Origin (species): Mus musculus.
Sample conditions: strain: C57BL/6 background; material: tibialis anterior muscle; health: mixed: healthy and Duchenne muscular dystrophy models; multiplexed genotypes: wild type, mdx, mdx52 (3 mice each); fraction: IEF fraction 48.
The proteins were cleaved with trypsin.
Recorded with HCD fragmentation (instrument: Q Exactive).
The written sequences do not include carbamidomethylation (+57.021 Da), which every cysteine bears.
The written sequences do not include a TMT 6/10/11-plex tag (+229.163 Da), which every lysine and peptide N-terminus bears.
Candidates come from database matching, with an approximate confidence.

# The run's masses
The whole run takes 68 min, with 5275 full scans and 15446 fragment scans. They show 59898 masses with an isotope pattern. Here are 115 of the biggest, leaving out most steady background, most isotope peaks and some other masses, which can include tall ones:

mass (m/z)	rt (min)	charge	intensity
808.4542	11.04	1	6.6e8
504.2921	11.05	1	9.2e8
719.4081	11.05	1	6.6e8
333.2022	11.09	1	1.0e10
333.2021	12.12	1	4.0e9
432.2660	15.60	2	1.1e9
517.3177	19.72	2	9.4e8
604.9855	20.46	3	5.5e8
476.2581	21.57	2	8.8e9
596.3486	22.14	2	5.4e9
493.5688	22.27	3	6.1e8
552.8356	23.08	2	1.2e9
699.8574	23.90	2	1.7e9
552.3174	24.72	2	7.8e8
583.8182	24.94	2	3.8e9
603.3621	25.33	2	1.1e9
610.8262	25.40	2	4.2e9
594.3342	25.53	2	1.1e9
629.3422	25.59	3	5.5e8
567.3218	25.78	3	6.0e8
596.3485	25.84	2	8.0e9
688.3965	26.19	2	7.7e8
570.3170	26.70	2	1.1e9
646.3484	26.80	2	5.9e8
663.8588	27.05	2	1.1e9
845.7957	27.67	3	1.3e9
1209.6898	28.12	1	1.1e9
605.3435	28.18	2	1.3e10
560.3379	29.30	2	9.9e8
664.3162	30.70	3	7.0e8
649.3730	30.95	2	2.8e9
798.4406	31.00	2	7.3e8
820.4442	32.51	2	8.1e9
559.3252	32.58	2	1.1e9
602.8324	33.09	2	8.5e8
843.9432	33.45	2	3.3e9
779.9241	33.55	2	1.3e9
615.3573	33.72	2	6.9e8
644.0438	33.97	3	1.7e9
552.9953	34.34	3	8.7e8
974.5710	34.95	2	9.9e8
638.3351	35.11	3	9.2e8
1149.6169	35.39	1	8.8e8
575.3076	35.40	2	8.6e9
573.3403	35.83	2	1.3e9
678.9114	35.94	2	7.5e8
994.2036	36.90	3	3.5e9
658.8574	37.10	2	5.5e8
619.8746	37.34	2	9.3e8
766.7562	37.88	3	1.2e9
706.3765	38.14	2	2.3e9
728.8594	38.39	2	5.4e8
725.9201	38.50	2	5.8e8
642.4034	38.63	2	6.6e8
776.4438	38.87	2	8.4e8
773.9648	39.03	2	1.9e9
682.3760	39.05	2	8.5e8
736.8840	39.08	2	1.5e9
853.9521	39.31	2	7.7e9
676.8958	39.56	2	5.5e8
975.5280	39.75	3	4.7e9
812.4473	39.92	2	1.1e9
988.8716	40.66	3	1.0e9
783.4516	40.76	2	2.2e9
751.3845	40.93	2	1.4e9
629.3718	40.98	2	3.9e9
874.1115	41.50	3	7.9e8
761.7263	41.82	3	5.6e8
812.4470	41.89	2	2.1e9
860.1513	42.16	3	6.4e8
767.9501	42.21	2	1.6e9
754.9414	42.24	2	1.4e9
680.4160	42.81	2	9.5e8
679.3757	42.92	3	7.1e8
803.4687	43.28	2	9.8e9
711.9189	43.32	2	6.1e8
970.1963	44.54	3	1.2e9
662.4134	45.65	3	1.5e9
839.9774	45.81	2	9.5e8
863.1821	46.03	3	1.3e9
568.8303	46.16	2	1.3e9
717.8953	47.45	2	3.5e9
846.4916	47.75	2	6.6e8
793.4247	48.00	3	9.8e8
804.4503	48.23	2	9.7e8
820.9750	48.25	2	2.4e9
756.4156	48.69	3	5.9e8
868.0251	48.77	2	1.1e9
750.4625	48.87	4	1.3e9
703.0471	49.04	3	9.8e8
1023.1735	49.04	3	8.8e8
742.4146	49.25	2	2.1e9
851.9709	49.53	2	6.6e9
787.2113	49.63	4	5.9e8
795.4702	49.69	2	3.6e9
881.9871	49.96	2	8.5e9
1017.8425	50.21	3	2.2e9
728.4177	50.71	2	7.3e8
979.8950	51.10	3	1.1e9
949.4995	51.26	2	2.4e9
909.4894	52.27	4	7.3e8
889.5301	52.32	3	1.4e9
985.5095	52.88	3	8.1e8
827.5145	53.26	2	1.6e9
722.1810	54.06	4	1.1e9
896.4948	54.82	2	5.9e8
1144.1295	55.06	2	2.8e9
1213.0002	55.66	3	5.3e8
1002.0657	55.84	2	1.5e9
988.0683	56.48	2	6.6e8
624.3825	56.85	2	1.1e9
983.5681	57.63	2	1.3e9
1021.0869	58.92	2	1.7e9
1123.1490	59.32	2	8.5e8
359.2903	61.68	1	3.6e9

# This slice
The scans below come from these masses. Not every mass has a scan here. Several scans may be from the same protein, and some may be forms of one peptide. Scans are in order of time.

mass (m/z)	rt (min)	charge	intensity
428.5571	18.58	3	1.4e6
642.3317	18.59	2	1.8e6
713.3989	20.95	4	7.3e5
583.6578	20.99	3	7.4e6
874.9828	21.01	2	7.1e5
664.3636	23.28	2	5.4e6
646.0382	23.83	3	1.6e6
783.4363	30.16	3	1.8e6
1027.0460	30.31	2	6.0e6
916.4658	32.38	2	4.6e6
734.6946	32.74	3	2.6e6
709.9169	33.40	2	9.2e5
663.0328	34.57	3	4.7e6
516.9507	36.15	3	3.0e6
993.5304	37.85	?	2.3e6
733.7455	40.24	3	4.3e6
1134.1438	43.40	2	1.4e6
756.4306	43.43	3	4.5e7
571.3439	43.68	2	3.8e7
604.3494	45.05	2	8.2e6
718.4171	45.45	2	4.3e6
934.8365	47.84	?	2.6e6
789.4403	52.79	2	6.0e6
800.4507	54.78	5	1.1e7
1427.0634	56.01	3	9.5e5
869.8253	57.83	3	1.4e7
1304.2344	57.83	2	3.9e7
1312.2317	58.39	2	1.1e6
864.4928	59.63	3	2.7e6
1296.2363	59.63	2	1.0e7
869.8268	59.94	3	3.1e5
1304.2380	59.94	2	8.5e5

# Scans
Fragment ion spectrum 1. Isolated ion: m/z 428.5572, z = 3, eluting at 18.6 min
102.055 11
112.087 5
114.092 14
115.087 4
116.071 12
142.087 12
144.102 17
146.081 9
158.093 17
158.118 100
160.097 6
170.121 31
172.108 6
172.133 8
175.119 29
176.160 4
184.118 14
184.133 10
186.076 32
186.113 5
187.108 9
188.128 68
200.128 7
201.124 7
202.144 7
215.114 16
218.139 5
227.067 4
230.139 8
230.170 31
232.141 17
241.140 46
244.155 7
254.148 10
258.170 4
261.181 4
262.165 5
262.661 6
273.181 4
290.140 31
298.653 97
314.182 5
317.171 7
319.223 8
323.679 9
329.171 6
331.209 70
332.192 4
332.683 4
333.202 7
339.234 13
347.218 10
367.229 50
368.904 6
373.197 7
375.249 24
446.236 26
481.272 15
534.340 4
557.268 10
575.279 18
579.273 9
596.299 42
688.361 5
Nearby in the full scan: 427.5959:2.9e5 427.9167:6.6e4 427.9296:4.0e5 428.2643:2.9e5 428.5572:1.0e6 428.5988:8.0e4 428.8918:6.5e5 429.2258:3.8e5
Candidates:
  HNDLEDVGR	0.99
From: Alanine--tRNA ligase, mitochondrial (Aars2, Q14CH7)
Peaks accounted for:
175.119: y1
232.141: y2
331.209: y3
446.236: y4
575.279: y5
688.361: y6
367.229: b1
184.118: b1(2+)
481.272: b2
241.140: b2(2+)
596.299: b3
298.653: b3(2+)
158.093: y1-NH3
215.114: y2-NH3
314.182: y3-NH3
557.268: y5-H2O
579.273: b3-NH3
290.140: b3-NH3(2+)
339.234: a1
102.055: imm E
112.087: imm R-NH3
230.170: whole tag

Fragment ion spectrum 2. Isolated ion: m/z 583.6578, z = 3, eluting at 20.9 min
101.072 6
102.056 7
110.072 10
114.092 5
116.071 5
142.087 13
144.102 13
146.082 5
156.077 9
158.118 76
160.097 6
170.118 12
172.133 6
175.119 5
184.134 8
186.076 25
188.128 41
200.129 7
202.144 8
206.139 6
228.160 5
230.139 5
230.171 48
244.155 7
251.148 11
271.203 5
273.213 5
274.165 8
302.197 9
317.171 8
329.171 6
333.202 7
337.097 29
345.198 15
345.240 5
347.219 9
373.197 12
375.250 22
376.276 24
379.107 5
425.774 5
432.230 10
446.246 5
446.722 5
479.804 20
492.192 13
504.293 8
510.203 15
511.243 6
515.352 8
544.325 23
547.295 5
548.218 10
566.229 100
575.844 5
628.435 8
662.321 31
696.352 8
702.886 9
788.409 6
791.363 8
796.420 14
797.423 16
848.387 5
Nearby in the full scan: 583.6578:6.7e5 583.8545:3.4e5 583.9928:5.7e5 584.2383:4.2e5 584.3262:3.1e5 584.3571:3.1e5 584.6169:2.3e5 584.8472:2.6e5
Candidates:
  DTTDEGQQLRK	0.99
From: Translation initiation factor eIF2B subunit epsilon (Eif2b5, Q8CHW4)
Peaks accounted for:
376.276: y1
479.804: y6(2+)
544.325: y7(2+)
702.886: y10(2+)
345.198: b1
446.246: b2
547.295: b3
662.321: b4
791.363: b5
848.387: b6
515.352: y2-NH3
628.435: y3-NH3
101.072: imm Q
102.056: imm E
230.171: whole tag

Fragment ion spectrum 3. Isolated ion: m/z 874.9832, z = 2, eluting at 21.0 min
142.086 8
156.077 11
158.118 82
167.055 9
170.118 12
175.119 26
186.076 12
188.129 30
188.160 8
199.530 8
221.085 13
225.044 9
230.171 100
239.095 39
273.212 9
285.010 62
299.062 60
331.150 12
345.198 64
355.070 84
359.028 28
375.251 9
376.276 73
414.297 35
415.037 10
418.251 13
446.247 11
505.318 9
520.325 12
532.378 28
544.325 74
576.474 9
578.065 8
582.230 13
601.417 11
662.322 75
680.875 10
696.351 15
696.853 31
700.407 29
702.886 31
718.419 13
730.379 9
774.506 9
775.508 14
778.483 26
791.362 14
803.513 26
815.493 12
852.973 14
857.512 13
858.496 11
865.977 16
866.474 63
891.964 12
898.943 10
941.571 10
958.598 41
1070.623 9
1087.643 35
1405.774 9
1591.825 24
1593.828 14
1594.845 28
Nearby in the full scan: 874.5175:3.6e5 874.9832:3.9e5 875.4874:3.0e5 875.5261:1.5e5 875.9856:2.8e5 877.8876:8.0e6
Same neutral mass as scan 2, in a different charge state and at about the same time. Recurring here: that scan's b1, b2, b4, b5, y1, y7(2+) and y10(2+).
Candidates:
  DTTDEGQQLRK	0.98
From: Translation initiation factor eIF2B subunit epsilon (Eif2b5, Q8CHW4)
Peaks accounted for:
376.276: y1
532.378: y2
958.598: y6
1087.643: y7
544.325: y7(2+)
702.886: y10(2+)
345.198: b1
446.247: b2
662.322: b4
791.362: b5
941.571: y6-NH3
1070.623: y7-NH3
418.251: a2
865.977: prec-H2O(2+)
866.474: prec-NH3(2+)
230.171: whole tag

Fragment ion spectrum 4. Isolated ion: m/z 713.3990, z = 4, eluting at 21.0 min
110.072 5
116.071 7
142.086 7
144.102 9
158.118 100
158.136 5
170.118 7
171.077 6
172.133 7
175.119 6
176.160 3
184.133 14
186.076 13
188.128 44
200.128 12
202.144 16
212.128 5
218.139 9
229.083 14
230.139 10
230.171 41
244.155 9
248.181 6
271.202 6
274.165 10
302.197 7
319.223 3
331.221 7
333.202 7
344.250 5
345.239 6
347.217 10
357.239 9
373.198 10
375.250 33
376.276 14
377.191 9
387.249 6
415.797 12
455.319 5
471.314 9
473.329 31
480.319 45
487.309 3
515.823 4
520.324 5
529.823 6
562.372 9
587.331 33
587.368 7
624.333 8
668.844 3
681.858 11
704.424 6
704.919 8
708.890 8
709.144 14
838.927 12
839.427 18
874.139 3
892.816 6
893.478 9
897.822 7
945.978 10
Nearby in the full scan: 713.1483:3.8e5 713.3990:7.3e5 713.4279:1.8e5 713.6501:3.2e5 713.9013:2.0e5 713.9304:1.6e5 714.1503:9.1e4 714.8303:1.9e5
Candidates:
  REGKEDEASTDVDEKPK at M+1	0.90
From: Monocarboxylate transporter 1 (Slc16a1, P53986)
Peaks accounted for:
376.276: y1
473.329: y2
415.797: y3(2+)
480.319: y4(2+)
587.368: y6(2+)
529.823: b5(2+)
587.331: b6(2+)
838.927: b11(2+)
945.978: b13(2+)
455.319: y2-H2O
471.314: y4-H2O(2+)
708.890: prec-NH3(4+)
230.171: whole tag
709.144: prec-NH3(4+) iso1
839.427: b11(2+) iso1

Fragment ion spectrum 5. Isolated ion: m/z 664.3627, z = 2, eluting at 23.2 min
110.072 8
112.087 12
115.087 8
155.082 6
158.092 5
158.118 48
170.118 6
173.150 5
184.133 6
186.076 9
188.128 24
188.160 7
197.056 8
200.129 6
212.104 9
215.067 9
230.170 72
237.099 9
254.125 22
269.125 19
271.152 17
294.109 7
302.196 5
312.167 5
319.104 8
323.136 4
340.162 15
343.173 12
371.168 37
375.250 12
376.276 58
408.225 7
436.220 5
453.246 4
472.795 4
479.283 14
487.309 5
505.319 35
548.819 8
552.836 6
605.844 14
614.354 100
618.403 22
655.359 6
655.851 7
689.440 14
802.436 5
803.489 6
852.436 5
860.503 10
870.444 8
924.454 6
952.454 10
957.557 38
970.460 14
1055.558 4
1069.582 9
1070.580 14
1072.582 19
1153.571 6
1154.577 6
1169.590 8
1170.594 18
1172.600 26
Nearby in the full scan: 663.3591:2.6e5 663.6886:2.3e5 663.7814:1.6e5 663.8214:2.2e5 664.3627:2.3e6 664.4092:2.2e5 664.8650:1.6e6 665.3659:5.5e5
Candidates:
  EELALEK and a calcium ion in place of two protons (+37.947 Da), position not fixed by the fragments	0.90
From: Bromodomain-containing protein 2 (Brd2, Q7JJ13) (or a close relative)
Peaks accounted for:
376.276: y1
505.319: y2
618.403: y3
689.440: y4
952.454: b6
487.309: y2-H2O
924.454: a6
655.359: prec-H2O(2+)
655.851: prec-NH3(2+)
230.170: whole tag

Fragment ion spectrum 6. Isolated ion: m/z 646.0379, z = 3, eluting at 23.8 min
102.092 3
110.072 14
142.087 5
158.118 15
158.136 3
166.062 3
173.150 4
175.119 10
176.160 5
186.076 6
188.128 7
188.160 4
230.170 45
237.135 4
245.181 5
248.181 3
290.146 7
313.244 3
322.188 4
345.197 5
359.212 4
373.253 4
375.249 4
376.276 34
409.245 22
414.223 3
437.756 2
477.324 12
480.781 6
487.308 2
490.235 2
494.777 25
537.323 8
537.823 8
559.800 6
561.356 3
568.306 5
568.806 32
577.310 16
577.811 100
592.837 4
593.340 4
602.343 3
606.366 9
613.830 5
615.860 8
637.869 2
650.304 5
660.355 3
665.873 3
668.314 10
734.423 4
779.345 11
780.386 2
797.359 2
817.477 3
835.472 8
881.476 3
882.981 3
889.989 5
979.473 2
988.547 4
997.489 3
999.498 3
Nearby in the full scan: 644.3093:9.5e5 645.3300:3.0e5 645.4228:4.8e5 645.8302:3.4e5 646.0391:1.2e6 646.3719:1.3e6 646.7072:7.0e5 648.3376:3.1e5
Candidates:
  DKDGNITQETK	0.99
From: Nipped-B-like protein (Nipbl, Q6KCD5)
Peaks accounted for:
376.276: y1
477.324: y2
606.366: y3
734.423: y4
835.472: y5
345.197: b1
817.477: b3
409.245: b3(2+)
437.756: b4(2+)
988.547: b5
494.777: b5(2+)
665.873: b8(2+)
592.837: b7-H2O(2+)
230.170: whole tag
593.340: b7-H2O(2+) iso1

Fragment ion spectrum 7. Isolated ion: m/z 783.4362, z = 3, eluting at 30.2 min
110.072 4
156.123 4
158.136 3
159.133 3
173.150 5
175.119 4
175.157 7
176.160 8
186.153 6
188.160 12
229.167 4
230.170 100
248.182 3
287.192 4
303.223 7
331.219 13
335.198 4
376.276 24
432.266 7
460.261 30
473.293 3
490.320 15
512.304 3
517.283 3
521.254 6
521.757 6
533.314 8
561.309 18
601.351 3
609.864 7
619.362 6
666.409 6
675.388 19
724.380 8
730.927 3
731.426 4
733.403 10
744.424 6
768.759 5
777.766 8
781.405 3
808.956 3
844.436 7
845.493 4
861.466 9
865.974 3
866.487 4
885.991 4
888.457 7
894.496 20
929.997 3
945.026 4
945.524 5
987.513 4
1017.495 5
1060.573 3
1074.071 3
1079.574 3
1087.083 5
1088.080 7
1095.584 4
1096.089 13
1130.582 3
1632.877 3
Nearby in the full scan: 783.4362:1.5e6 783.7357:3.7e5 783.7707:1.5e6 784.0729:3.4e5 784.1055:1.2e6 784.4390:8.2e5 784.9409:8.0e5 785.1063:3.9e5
Candidates:
  TETPTEELKQNENK	0.99
From: Nipped-B-like protein (Nipbl, Q6KCD5)
Peaks accounted for:
376.276: y1
490.320: y2
619.362: y3
733.403: y4
861.466: y5
609.864: y6(2+)
666.409: y7(2+)
730.927: y8(2+)
894.496: y11(2+)
945.026: y12(2+)
331.219: b1
460.261: b2
561.309: b3
888.457: b6
1017.495: b7
1130.582: b8
744.424: b9(2+)
929.997: b12(2+)
473.293: y2-NH3
601.351: y3-H2O
844.436: y5-NH3
885.991: y11-NH3(2+)
303.223: a1
432.266: a2
533.314: a3
777.766: prec-NH3(3+)
230.170: whole tag
731.426: y8(2+) iso1
945.524: y12(2+) iso1

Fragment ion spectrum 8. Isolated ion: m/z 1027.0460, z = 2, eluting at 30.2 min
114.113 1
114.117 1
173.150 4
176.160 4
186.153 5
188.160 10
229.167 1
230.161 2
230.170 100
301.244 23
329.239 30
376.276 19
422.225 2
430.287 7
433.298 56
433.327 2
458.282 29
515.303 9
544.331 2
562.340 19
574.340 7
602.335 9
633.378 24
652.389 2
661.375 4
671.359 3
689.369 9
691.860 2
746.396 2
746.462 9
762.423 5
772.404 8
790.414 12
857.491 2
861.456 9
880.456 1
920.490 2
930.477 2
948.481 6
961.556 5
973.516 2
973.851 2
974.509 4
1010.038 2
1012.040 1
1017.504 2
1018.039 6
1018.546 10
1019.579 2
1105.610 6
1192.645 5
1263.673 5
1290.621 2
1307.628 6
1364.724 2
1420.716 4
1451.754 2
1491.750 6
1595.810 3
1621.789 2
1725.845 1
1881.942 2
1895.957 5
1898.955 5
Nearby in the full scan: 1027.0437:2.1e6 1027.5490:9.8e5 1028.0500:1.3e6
Candidates:
  VEGSSTASSGSQLAEGK	0.99
From: Constitutive coactivator of PPAR-gamma-like protein 1 (FAM120A, Q6A0A9)
Peaks accounted for:
376.276: y1
433.298: y2
562.340: y3
633.378: y4
746.462: y5
961.556: y7
1105.610: y9
1192.645: y10
1263.673: y11
1364.724: y12
1451.754: y13
1595.810: y15
329.239: b1
458.282: b2
515.303: b3
602.335: b4
689.369: b5
790.414: b6
861.456: b7
948.481: b8
1307.628: b12
1420.716: b13
1491.750: b14
544.331: y3-H2O
857.491: y6-NH3
671.359: b5-H2O
772.404: b6-H2O
930.477: b8-H2O
1017.504: b9-H2O
301.244: a1
430.287: a2
574.340: a4
661.375: a5
762.423: a6
920.490: a8
1018.039: prec-H2O(2+)
230.170: whole tag
1018.546: prec-H2O(2+) iso1

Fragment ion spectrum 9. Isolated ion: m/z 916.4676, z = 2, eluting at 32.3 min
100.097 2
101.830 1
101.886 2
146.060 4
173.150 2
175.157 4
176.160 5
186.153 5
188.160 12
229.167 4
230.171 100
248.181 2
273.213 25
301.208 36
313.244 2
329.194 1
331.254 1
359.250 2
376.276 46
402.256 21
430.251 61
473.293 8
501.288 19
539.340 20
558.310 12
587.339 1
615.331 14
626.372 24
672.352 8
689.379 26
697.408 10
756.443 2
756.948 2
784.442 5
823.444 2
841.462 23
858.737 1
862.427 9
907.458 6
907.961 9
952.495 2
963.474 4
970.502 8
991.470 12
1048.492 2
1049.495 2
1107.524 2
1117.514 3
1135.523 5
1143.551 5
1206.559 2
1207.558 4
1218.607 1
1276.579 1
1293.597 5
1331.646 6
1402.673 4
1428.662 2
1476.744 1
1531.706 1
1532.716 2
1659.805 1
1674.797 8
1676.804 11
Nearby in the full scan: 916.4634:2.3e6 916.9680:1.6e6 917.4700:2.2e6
Candidates:
  AEAGGGW[+3.9949]EGSASYK	0.90
From: WW domain-binding protein 2 (Wbp2, P97765)
Peaks accounted for:
376.276: y1
539.340: y2
626.372: y3
697.408: y4
784.442: y5
841.462: y6
970.502: y7
1331.646: y11
1402.673: y12
301.208: b1
430.251: b2
501.288: b3
558.310: b4
615.331: b5
672.352: b6
862.427: b7
991.470: b8
1048.492: b9
1135.523: b10
1206.559: b11
1293.597: b12
359.250: y1-NH3
952.495: y7-H2O
1143.551: y8-NH3
1117.514: b10-H2O
273.213: a1
402.256: a2
473.293: a3
587.339: a5
963.474: a8
1107.524: a10
907.458: prec-H2O(2+)
907.961: prec-NH3(2+)
230.171: whole tag
1049.495: b9 iso1

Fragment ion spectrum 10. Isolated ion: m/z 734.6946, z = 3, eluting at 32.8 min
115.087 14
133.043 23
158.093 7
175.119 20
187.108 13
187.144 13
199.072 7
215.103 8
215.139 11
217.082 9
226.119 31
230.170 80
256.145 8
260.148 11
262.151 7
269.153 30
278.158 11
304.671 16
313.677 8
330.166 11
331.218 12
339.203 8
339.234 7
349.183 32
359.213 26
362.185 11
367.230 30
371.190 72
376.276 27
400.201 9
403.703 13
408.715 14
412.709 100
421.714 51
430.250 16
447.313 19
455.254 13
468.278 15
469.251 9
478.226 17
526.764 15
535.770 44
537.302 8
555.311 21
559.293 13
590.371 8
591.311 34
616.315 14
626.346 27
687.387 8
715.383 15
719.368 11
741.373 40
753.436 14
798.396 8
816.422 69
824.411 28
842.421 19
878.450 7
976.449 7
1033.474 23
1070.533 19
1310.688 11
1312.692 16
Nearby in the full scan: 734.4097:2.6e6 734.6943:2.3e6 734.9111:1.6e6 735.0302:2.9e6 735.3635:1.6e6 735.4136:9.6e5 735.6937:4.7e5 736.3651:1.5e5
Candidates:
  HTSADTLDVGCPQLESSR	0.99
From: Dystonin (Dst, Q91ZU6)
Peaks accounted for:
175.119: y1
262.151: y2
349.183: y3
478.226: y4
591.311: y5
719.368: y6
816.422: y7
408.715: y7(2+)
976.449: y8
1033.474: y9
367.230: b1
468.278: b2
555.311: b3
278.158: b3(2+)
626.346: b4
313.677: b4(2+)
741.373: b5
371.190: b5(2+)
842.421: b6
421.714: b6(2+)
1070.533: b8
535.770: b8(2+)
158.093: y1-NH3
400.201: y7-NH3(2+)
537.302: b3-H2O
269.153: b3-H2O(2+)
304.671: b4-H2O(2+)
362.185: b5-H2O(2+)
824.411: b6-H2O
412.709: b6-H2O(2+)
469.251: b7-H2O(2+)
526.764: b8-H2O(2+)
339.234: a1
187.108: internal DV-CO
187.144: internal TL-CO
199.072: internal DT-H2O
215.103: internal DV
215.139: internal TL
217.082: internal DT
226.119: internal PQ
330.166: internal DTL
339.203: internal PQL
133.043: imm C(cam)
230.170: whole tag

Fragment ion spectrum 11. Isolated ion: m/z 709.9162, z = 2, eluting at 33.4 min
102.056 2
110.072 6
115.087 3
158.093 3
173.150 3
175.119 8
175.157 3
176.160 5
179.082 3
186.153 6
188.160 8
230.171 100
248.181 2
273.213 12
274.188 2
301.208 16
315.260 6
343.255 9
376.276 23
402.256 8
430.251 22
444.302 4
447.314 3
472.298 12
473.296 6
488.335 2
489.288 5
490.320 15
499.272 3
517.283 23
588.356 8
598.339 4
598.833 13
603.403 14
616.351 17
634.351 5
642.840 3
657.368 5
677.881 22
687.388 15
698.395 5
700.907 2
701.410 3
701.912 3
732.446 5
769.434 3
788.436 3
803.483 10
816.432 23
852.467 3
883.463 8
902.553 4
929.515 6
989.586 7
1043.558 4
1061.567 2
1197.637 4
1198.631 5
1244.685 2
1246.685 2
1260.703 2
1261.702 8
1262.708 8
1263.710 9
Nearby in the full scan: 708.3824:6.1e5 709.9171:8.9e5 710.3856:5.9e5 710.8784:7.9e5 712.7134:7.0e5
Candidates:
  AESVAEINK	0.99
From: Sacsin (Sacs, Q9JLC8)
Peaks accounted for:
376.276: y1
490.320: y2
603.403: y3
732.446: y4
803.483: y5
902.553: y6
989.586: y7
301.208: b1
430.251: b2
517.283: b3
616.351: b4
687.388: b5
816.432: b6
929.515: b7
1043.558: b8
473.296: y2-NH3
499.272: b3-H2O
598.339: b4-H2O
273.213: a1
402.256: a2
489.288: a3
588.356: a4
788.436: a6
700.907: prec-H2O(2+)
701.410: prec-NH3(2+)
102.056: imm E
230.171: whole tag
701.912: prec-NH3(2+) iso1

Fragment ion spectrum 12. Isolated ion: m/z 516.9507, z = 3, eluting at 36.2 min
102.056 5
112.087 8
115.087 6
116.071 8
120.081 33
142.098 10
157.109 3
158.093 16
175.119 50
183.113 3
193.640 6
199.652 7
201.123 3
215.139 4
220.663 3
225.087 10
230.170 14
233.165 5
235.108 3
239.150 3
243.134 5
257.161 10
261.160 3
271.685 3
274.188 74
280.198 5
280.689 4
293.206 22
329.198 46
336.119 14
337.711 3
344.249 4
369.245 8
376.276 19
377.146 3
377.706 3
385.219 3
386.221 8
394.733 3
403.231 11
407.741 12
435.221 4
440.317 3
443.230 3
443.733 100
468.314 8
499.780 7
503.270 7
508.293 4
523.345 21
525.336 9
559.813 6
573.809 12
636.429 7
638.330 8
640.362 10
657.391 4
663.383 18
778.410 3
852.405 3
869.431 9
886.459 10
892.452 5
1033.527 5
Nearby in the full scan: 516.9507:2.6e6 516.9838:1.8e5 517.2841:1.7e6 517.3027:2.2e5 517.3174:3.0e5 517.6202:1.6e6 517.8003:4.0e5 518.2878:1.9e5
Candidates:
  RVGDNDFLEVR	0.99
From: GTP-binding protein 1 (Gtpbp1, O08582)
Peaks accounted for:
175.119: y1
274.188: y2
403.231: y3
663.383: y5
778.410: y6
892.452: y7
193.640: b1(2+)
271.685: b3(2+)
657.391: b4
329.198: b4(2+)
386.221: b5(2+)
886.459: b6
443.733: b6(2+)
1033.527: b7
573.809: b8(2+)
638.330: b9(2+)
157.109: y1-H2O
158.093: y1-NH3
257.161: y2-NH3
385.219: y3-H2O
468.314: b2-NH3
525.336: b3-NH3
640.362: b4-NH3
377.706: b5-NH3(2+)
869.431: b6-NH3
435.221: b6-NH3(2+)
215.139: internal LE-CO
233.165: internal FL-CO
243.134: internal LE
261.160: internal FL
377.146: internal NDF
102.056: imm E
112.087: imm R-NH3
120.081: imm F
230.170: whole tag

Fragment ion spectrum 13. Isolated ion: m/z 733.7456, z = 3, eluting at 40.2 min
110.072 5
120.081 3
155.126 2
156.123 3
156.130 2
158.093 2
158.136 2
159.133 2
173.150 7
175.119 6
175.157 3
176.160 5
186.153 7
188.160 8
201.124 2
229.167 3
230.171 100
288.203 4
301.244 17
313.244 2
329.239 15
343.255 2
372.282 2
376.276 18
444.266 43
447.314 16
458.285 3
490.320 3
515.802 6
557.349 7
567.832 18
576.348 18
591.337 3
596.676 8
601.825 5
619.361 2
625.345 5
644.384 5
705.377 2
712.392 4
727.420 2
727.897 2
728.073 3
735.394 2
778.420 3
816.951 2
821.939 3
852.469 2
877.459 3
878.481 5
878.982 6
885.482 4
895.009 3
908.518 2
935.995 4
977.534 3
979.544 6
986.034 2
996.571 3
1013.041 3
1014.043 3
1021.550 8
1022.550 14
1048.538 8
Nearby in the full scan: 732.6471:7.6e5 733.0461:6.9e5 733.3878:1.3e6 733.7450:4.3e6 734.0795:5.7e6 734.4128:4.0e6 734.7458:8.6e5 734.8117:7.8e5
Candidates:
  VDLSTSTDW[+31.9898]KEAK	0.80
From: ADP-ribose glycohydrolase MACROD1 (Macrod1, Q922B1), if the peptide is right
Peaks accounted for:
376.276: y1
447.314: y2
727.897: y8(2+)
778.420: y9(2+)
821.939: y10(2+)
878.481: y11(2+)
935.995: y12(2+)
329.239: b1
444.266: b2
557.349: b3
644.384: b4
1048.538: b8
567.832: y5-NH3(2+)
625.345: y6-NH3(2+)
727.420: b5-H2O
301.244: a1
728.073: prec-NH3(3+)
201.124: internal LS
705.377: internal W[+31.9898]KE
230.171: whole tag
878.982: y11(2+) iso1

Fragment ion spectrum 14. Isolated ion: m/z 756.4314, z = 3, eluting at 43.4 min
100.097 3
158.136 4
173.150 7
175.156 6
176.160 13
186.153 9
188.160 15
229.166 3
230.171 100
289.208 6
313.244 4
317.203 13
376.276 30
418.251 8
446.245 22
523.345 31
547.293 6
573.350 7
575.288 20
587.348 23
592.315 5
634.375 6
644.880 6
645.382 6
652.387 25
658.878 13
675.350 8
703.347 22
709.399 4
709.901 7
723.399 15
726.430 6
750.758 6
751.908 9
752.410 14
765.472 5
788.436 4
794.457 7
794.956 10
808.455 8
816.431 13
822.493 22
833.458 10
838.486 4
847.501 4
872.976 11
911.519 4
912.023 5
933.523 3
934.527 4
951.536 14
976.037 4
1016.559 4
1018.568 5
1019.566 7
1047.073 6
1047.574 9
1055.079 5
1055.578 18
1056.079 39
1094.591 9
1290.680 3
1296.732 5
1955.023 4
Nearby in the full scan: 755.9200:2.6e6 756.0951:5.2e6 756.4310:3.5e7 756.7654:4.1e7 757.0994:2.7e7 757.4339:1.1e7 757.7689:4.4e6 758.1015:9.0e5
Candidates:
  SEEQLKE[+14.0157]EGIEFK	0.90
From: Dihydrolipoyl dehydrogenase, mitochondrial (Dld, O08749)
Peaks accounted for:
376.276: y1
523.345: y2
652.387: y3
765.472: y4
822.493: y5
951.536: y6
1094.591: y7
726.430: y8(2+)
911.519: y11(2+)
976.037: y12(2+)
317.203: b1
446.245: b2
575.288: b3
703.347: b4
816.431: b5
587.348: b6(2+)
658.878: b7(2+)
723.399: b8(2+)
751.908: b9(2+)
808.455: b10(2+)
872.976: b11(2+)
634.375: y3-H2O
933.523: y6-H2O
838.486: y10-NH3(2+)
289.208: a1
418.251: a2
547.293: a3
675.350: a4
788.436: a5
750.758: prec-NH3(3+)
230.171: whole tag
752.410: b9(2+) iso1
912.023: y11(2+) iso1
934.527: y6-H2O iso1

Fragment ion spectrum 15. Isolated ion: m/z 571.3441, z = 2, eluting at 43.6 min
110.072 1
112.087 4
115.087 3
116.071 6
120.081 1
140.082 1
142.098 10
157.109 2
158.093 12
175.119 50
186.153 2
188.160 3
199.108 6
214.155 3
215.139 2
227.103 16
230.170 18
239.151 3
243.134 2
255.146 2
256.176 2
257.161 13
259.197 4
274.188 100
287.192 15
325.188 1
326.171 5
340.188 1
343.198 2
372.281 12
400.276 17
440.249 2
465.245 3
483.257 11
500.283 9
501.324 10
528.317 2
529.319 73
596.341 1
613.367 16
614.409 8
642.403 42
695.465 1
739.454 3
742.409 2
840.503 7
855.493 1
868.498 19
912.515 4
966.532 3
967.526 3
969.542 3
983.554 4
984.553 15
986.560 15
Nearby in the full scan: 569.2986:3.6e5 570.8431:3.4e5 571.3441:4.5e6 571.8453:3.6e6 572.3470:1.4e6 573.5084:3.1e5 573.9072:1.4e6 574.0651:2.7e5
Candidates:
  GIEIPEVR	0.99
From: Dihydrolipoyl dehydrogenase, mitochondrial (Dld, O08749)
Peaks accounted for:
175.119: y1
274.188: y2
500.283: y4
613.367: y5
742.409: y6
855.493: y7
287.192: b1
400.276: b2
529.319: b3
642.403: b4
739.454: b5
868.498: b6
157.109: y1-H2O
158.093: y1-NH3
256.176: y2-H2O
257.161: y2-NH3
483.257: y4-NH3
596.341: y5-NH3
259.197: a1
372.281: a2
501.324: a3
614.409: a4
840.503: a6
199.108: internal PE-CO
215.139: internal IE-CO
227.103: internal PE
243.134: internal IE
326.171: internal PEV
340.188: internal EIP
112.087: imm R-NH3
230.170: whole tag

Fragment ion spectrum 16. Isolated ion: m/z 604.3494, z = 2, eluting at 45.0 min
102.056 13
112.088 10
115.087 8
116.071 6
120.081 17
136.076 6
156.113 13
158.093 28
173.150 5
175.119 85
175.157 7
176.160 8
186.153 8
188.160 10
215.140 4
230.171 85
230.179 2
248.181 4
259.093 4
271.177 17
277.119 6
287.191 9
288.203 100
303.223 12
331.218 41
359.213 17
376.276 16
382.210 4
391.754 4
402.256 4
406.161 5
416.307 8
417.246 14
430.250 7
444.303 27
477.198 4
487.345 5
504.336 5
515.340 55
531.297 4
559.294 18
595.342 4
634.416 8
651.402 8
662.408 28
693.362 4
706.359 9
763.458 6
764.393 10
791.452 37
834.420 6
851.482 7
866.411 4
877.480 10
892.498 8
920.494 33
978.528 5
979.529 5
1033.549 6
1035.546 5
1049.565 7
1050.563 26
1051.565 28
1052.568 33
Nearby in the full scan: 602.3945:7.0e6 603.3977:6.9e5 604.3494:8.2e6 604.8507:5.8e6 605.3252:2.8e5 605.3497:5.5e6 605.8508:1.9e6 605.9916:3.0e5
Candidates:
  TLAFEELR	0.99
From: Eukaryotic translation initiation factor 4 gamma 1 (Eif4g1, Q6NZJ6)
Peaks accounted for:
175.119: y1
288.203: y2
417.246: y3
693.362: y5
764.393: y6
877.480: y7
331.218: b1
444.303: b2
515.340: b3
662.408: b4
791.452: b5
920.494: b6
158.093: y1-NH3
271.177: y2-NH3
303.223: a1
416.307: a2
487.345: a3
634.416: a4
763.458: a5
892.498: a6
595.342: prec-H2O(2+)
259.093: internal EE
277.119: internal FE
406.161: internal FEE
477.198: internal AFEE
102.056: imm E
112.088: imm R-NH3
120.081: imm F
230.171: whole tag

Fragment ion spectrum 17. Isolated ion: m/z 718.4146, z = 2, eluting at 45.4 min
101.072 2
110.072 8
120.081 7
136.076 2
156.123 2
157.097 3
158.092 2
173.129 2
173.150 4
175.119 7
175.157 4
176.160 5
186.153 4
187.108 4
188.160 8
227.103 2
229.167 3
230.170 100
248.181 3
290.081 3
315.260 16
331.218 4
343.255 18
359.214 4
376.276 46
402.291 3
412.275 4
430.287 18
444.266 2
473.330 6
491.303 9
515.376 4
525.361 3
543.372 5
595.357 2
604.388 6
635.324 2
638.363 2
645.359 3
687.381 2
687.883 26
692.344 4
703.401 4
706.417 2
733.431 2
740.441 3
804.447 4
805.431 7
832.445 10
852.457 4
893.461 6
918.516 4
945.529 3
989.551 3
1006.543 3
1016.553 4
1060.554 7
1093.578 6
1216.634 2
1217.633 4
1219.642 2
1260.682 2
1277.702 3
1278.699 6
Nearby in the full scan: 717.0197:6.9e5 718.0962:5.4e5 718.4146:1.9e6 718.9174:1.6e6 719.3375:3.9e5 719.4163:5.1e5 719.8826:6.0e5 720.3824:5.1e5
Candidates:
  ISICEIDK	0.99
From: Sacsin (Sacs, Q9JLC8)
Peaks accounted for:
376.276: y1
491.303: y2
604.388: y3
733.431: y4
893.461: y5
1006.543: y6
1093.578: y7
343.255: b1
430.287: b2
543.372: b3
703.401: b4
832.445: b5
945.529: b6
1060.554: b7
412.275: b2-H2O
525.361: b3-H2O
315.260: a1
402.291: a2
515.376: a3
804.447: a5
230.170: whole tag

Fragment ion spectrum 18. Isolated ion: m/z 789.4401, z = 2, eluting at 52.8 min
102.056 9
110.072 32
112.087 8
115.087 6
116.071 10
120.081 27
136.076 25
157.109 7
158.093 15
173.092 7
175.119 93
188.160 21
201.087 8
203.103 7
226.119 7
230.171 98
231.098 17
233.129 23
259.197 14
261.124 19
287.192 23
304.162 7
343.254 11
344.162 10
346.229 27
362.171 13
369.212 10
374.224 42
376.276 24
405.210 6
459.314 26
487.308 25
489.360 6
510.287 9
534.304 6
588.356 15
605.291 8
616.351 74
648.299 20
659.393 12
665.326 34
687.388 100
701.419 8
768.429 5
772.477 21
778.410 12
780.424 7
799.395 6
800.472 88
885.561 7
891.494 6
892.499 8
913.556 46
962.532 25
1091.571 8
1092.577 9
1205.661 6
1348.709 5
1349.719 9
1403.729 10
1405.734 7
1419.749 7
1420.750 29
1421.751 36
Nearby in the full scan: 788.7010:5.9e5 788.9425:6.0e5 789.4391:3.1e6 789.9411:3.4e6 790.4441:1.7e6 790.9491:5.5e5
Candidates:
  GSLEALLPYTER	0.99
From: Transducin beta-like protein 3 (Tbl3, Q8C4J7)
Peaks accounted for:
175.119: y1
304.162: y2
405.210: y3
665.326: y5
778.410: y6
891.494: y7
962.532: y8
1091.571: y9
287.192: b1
374.224: b2
487.308: b3
616.351: b4
687.388: b5
800.472: b6
913.556: b7
157.109: y1-H2O
158.093: y1-NH3
648.299: y5-NH3
259.197: a1
346.229: a2
459.314: a3
588.356: a4
659.393: a5
772.477: a6
885.561: a7
173.092: internal EA-CO
201.087: internal EA
203.103: internal TE-CO
231.098: internal TE
233.129: internal PY-CO
261.124: internal PY
344.162: internal PYT-H2O
362.171: internal PYT
102.056: imm E
112.087: imm R-NH3
136.076: imm Y
230.171: whole tag
1092.577: y9 iso1

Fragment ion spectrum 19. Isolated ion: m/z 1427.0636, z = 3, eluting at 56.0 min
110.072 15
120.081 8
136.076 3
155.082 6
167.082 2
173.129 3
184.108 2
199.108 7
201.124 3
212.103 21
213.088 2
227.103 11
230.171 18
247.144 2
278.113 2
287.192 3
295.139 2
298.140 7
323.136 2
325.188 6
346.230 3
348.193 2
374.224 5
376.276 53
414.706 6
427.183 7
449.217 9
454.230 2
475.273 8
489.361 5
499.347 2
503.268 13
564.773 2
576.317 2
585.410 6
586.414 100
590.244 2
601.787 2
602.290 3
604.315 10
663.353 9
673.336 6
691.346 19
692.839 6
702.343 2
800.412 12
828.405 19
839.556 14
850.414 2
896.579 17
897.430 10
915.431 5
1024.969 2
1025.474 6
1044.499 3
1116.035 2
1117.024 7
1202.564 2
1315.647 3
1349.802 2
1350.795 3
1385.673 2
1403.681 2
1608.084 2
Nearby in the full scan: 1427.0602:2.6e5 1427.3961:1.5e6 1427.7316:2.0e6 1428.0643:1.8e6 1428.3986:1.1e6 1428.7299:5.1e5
Candidates:
  GSETSHCFTGLSP[+15.9949]EAEYGVTVFVQTPNLEGPGVPIK	0.30
From: Collagen alpha-1(XII) chain (Col12a1, Q60847), if the peptide is right
Peaks accounted for:
376.276: y1
489.361: y2
586.414: y3
839.556: y6
896.579: y7
1349.802: y11
287.192: b1
374.224: b2
503.268: b3
604.315: b4
691.346: b5
828.405: b6
414.706: b6(2+)
673.336: b5-H2O
346.230: a2
475.273: a3
576.317: a4
663.353: a5
800.412: a6
155.082: internal GP
173.129: internal LS-CO
184.108: internal PN-CO
199.108: internal TP
201.124: internal LS
212.103: internal PN
247.144: internal VF
325.188: internal PNL
348.193: internal TVF
454.230: internal PNLE
110.072: imm H
120.081: imm F
136.076: imm Y
230.171: whole tag
1350.795: y11 iso1

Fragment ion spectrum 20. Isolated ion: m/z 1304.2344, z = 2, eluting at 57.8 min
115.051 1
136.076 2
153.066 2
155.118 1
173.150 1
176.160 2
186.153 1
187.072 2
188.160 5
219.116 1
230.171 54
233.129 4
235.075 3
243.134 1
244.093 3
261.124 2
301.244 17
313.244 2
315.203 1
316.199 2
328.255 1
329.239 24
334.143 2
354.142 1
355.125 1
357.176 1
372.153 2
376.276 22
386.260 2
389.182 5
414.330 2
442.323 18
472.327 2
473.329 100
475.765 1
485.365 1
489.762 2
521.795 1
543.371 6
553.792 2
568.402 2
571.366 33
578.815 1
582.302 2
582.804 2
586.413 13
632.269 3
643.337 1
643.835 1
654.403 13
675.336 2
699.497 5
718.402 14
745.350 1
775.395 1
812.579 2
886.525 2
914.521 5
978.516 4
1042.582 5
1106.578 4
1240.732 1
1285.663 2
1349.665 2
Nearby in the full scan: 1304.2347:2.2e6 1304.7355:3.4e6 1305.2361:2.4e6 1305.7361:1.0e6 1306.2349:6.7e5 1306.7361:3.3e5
Candidates:
  VLEM[+15.9949]PYQGGELSM[+15.9949]VILLPK	0.99
From: Leukocyte elastase inhibitor A (Serpinb1a, Q9D154)
Peaks accounted for:
376.276: y1
473.329: y2
586.413: y3
699.497: y4
812.579: y5
329.239: b1
442.323: b2
571.366: b3
718.402: b4
978.516: b6
1106.578: b7
1349.665: b10
568.402: y3-H2O
654.403: b4-CH4SO
914.521: b6-CH4SO
1042.582: b7-CH4SO
1285.663: b10-CH4SO
301.244: a1
414.330: a2
543.371: a3
115.051: internal GG
187.072: internal GE
233.129: internal PY-CO
235.075: internal SM[+15.9949]
243.134: internal LE
244.093: internal GGE
261.124: internal PY
334.143: internal SM[+15.9949]V
357.176: internal GGEL
372.153: internal QGGE
389.182: internal PYQ
632.269: internal PYQGGE
136.076: imm Y
230.171: whole tag

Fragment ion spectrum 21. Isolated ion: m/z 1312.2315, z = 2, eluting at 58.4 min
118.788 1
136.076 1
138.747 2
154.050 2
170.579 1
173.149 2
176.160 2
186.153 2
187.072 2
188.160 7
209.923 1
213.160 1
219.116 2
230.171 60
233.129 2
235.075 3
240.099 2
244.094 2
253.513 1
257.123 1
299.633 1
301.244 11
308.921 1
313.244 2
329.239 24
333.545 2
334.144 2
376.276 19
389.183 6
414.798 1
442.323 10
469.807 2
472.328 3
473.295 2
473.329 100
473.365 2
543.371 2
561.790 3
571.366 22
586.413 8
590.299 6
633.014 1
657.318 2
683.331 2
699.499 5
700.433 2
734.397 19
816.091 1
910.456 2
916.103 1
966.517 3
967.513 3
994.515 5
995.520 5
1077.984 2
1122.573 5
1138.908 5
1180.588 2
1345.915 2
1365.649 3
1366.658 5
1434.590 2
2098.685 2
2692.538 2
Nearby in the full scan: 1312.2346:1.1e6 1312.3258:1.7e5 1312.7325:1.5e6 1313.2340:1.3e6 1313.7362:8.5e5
Relative to scan 20, this peptide measures about 15.99 Da heavier. The peaks in common include scan 20's b1, b2, b3, y1, y2, y3 and y4. Moved by the same mass: scan 20's b4 to 734.397, b6 to 994.515, b7 to 1122.573, b10 to 1365.649.
Candidates:
  VLEM[+31.9898]PYQGGELSM[+15.9949]VILLPK	0.90
From: Leukocyte elastase inhibitor A (Serpinb1a, Q9D154)
Peaks accounted for:
376.276: y1
473.329: y2
586.413: y3
699.499: y4
329.239: b1
442.323: b2
571.366: b3
734.397: b4
994.515: b6
1122.573: b7
1365.649: b10
301.244: a1
543.371: a3
966.517: a6
187.072: internal GE
213.160: internal VI
235.075: internal SM[+15.9949]
244.094: internal GGE
334.144: internal SM[+15.9949]V
389.183: internal PYQ
136.076: imm Y
230.171: whole tag
967.513: a6 iso1
995.520: b6 iso1

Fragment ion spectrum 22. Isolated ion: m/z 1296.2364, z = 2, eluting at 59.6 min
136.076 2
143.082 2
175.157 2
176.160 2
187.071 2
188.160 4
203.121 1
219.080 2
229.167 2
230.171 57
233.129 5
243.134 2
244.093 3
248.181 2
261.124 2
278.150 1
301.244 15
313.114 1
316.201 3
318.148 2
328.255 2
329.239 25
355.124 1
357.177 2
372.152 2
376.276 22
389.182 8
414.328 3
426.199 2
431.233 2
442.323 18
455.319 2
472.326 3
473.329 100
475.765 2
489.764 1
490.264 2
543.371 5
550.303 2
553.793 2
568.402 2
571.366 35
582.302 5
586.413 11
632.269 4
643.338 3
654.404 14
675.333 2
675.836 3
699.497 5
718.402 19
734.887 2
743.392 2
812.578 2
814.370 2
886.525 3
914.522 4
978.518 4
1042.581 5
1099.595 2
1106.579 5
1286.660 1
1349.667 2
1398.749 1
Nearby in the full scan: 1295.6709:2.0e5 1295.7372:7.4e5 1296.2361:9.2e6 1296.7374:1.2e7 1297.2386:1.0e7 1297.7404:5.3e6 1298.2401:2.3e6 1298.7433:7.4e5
Compared with scan 20, the neutral mass is about 16.00 Da lighter. The peaks in common include that scan's b6, b7, b10, y1, y2, y3, y4 and y5.
Candidates:
  VLEM[+15.9949]PYQGGELSMVILLPK	0.99
From: Leukocyte elastase inhibitor A (Serpinb1a, Q9D154)
Peaks accounted for:
376.276: y1
473.329: y2
586.413: y3
699.497: y4
812.578: y5
329.239: b1
442.323: b2
571.366: b3
718.402: b4
978.518: b6
1106.579: b7
1349.667: b10
455.319: y2-H2O
568.402: y3-H2O
654.404: b4-CH4SO
914.522: b6-CH4SO
1042.581: b7-CH4SO
1099.595: b8-CH4SO
1398.749: b11-CH4SO
301.244: a1
414.328: a2
543.371: a3
187.071: internal GE
219.080: internal SM
233.129: internal PY-CO
243.134: internal LE
244.093: internal GGE
261.124: internal PY
318.148: internal SMV
357.177: internal GGEL
372.152: internal QGGE
389.182: internal PYQ
431.233: internal LSMV
632.269: internal PYQGGE
136.076: imm Y
230.171: whole tag

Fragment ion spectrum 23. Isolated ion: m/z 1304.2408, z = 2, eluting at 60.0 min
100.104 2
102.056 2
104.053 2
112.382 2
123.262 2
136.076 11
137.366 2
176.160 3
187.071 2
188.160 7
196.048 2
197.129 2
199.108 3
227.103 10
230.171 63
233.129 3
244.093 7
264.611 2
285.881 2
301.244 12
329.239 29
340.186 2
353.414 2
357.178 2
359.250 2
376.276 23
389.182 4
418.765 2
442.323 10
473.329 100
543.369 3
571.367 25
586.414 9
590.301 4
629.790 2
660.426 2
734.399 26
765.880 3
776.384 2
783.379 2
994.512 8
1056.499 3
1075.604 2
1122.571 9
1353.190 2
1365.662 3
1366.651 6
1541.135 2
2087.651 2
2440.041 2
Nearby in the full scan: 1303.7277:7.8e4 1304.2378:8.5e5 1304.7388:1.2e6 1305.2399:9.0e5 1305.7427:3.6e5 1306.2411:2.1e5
Against scan 21, this peptide measures about 15.98 Da lighter. The peaks in common include scan 21's b3, b4, b6, b7, b10, y1, y2 and y3.
Candidates:
  VLEM[+31.9898]PYQGGELSMVILLPK	0.90
From: Leukocyte elastase inhibitor A (Serpinb1a, Q9D154)
Peaks accounted for:
376.276: y1
473.329: y2
586.414: y3
329.239: b1
442.323: b2
571.367: b3
734.399: b4
994.512: b6
1122.571: b7
1365.662: b10
359.250: y1-NH3
301.244: a1
543.369: a3
187.071: internal GE
244.093: internal GGE
357.178: internal GGEL
389.182: internal PYQ
102.056: imm E
104.053: imm M
136.076: imm Y
230.171: whole tag

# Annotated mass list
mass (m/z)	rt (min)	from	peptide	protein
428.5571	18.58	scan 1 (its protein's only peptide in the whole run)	HNDLEDVGR	Aars2 (rests on one peptide)
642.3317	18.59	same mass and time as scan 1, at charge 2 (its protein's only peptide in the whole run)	HNDLEDVGR	Aars2 (rests on one peptide)
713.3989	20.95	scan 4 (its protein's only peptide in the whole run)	REGKEDEASTDVDEKPK at M+1	Slc16a1 (rests on one peptide)
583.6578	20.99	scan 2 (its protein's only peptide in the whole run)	DTTDEGQQLRK	Eif2b5 (rests on one peptide)
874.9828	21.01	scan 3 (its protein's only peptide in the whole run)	DTTDEGQQLRK	Eif2b5 (rests on one peptide)
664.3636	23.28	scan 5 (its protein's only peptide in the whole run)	EELALEK + a calcium ion in place of two protons (+37.947 Da) (site open)	Brd2 (or a close relative) (rests on one peptide)
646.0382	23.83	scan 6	DKDGNITQETK	Nipbl
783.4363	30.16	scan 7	TETPTEELKQNENK	Nipbl
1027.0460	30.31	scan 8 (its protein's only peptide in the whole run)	VEGSSTASSGSQLAEGK	FAM120A (rests on one peptide)
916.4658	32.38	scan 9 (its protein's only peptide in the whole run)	AEAGGGW[+3.9949]EGSASYK	Wbp2 (rests on one peptide)
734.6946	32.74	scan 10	HTSADTLDVGCPQLESSR	Dst
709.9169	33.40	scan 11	AESVAEINK	Sacs
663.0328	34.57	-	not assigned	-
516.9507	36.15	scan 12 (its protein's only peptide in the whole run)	RVGDNDFLEVR	Gtpbp1 (rests on one peptide)
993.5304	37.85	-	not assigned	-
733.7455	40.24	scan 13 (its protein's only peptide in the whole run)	VDLSTSTDW[+31.9898]KEAK (uncertain)	Macrod1, if the peptide is right (rests on one peptide)
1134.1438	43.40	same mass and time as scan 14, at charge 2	SEEQLKE[+14.0157]EGIEFK	Dld
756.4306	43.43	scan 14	SEEQLKE[+14.0157]EGIEFK	Dld
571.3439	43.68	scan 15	GIEIPEVR	Dld
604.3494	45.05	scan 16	TLAFEELR	Eif4g1
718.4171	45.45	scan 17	ISICEIDK	Sacs
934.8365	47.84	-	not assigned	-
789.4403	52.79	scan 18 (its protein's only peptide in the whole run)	GSLEALLPYTER	Tbl3 (rests on one peptide)
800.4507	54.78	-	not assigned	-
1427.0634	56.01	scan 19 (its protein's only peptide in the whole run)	GSETSHCFTGLSP[+15.9949]EAEYGVTVFVQTPNLEGPGVPIK (only a guess)	Col12a1, if the peptide is right (rests on one peptide)
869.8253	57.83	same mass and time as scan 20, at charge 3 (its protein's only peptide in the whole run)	VLEM[+15.9949]PYQGGELSM[+15.9949]VILLPK	Serpinb1a (rests on one peptide)
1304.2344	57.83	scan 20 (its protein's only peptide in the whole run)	VLEM[+15.9949]PYQGGELSM[+15.9949]VILLPK	Serpinb1a (rests on one peptide)
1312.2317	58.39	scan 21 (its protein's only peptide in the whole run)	VLEM[+31.9898]PYQGGELSM[+15.9949]VILLPK	Serpinb1a (rests on one peptide)
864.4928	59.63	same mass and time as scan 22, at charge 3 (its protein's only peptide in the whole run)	VLEM[+15.9949]PYQGGELSMVILLPK	Serpinb1a (rests on one peptide)
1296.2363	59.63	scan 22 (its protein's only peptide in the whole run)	VLEM[+15.9949]PYQGGELSMVILLPK	Serpinb1a (rests on one peptide)
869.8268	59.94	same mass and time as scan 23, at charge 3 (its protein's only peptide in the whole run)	VLEM[+31.9898]PYQGGELSMVILLPK	Serpinb1a (rests on one peptide)
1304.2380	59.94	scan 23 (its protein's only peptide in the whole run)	VLEM[+31.9898]PYQGGELSMVILLPK	Serpinb1a (rests on one peptide)

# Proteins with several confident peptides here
- Scans 6 and 7: 2 peptides of Nipped-B-like protein (Nipbl, Q6KCD5). These scans cover residues 644-657 and 958-968 of its 2798 residues.
- Scans 11 and 17: 2 peptides of Sacsin (Sacs, Q9JLC8). These scans cover residues 2169-2177 and 2749-2756 of its 4582 residues.
- Scans 14 and 15: 2 peptides of Dihydrolipoyl dehydrogenase, mitochondrial (Dld, O08749). These scans cover residues 110-117 and 405-417 of its 509 residues.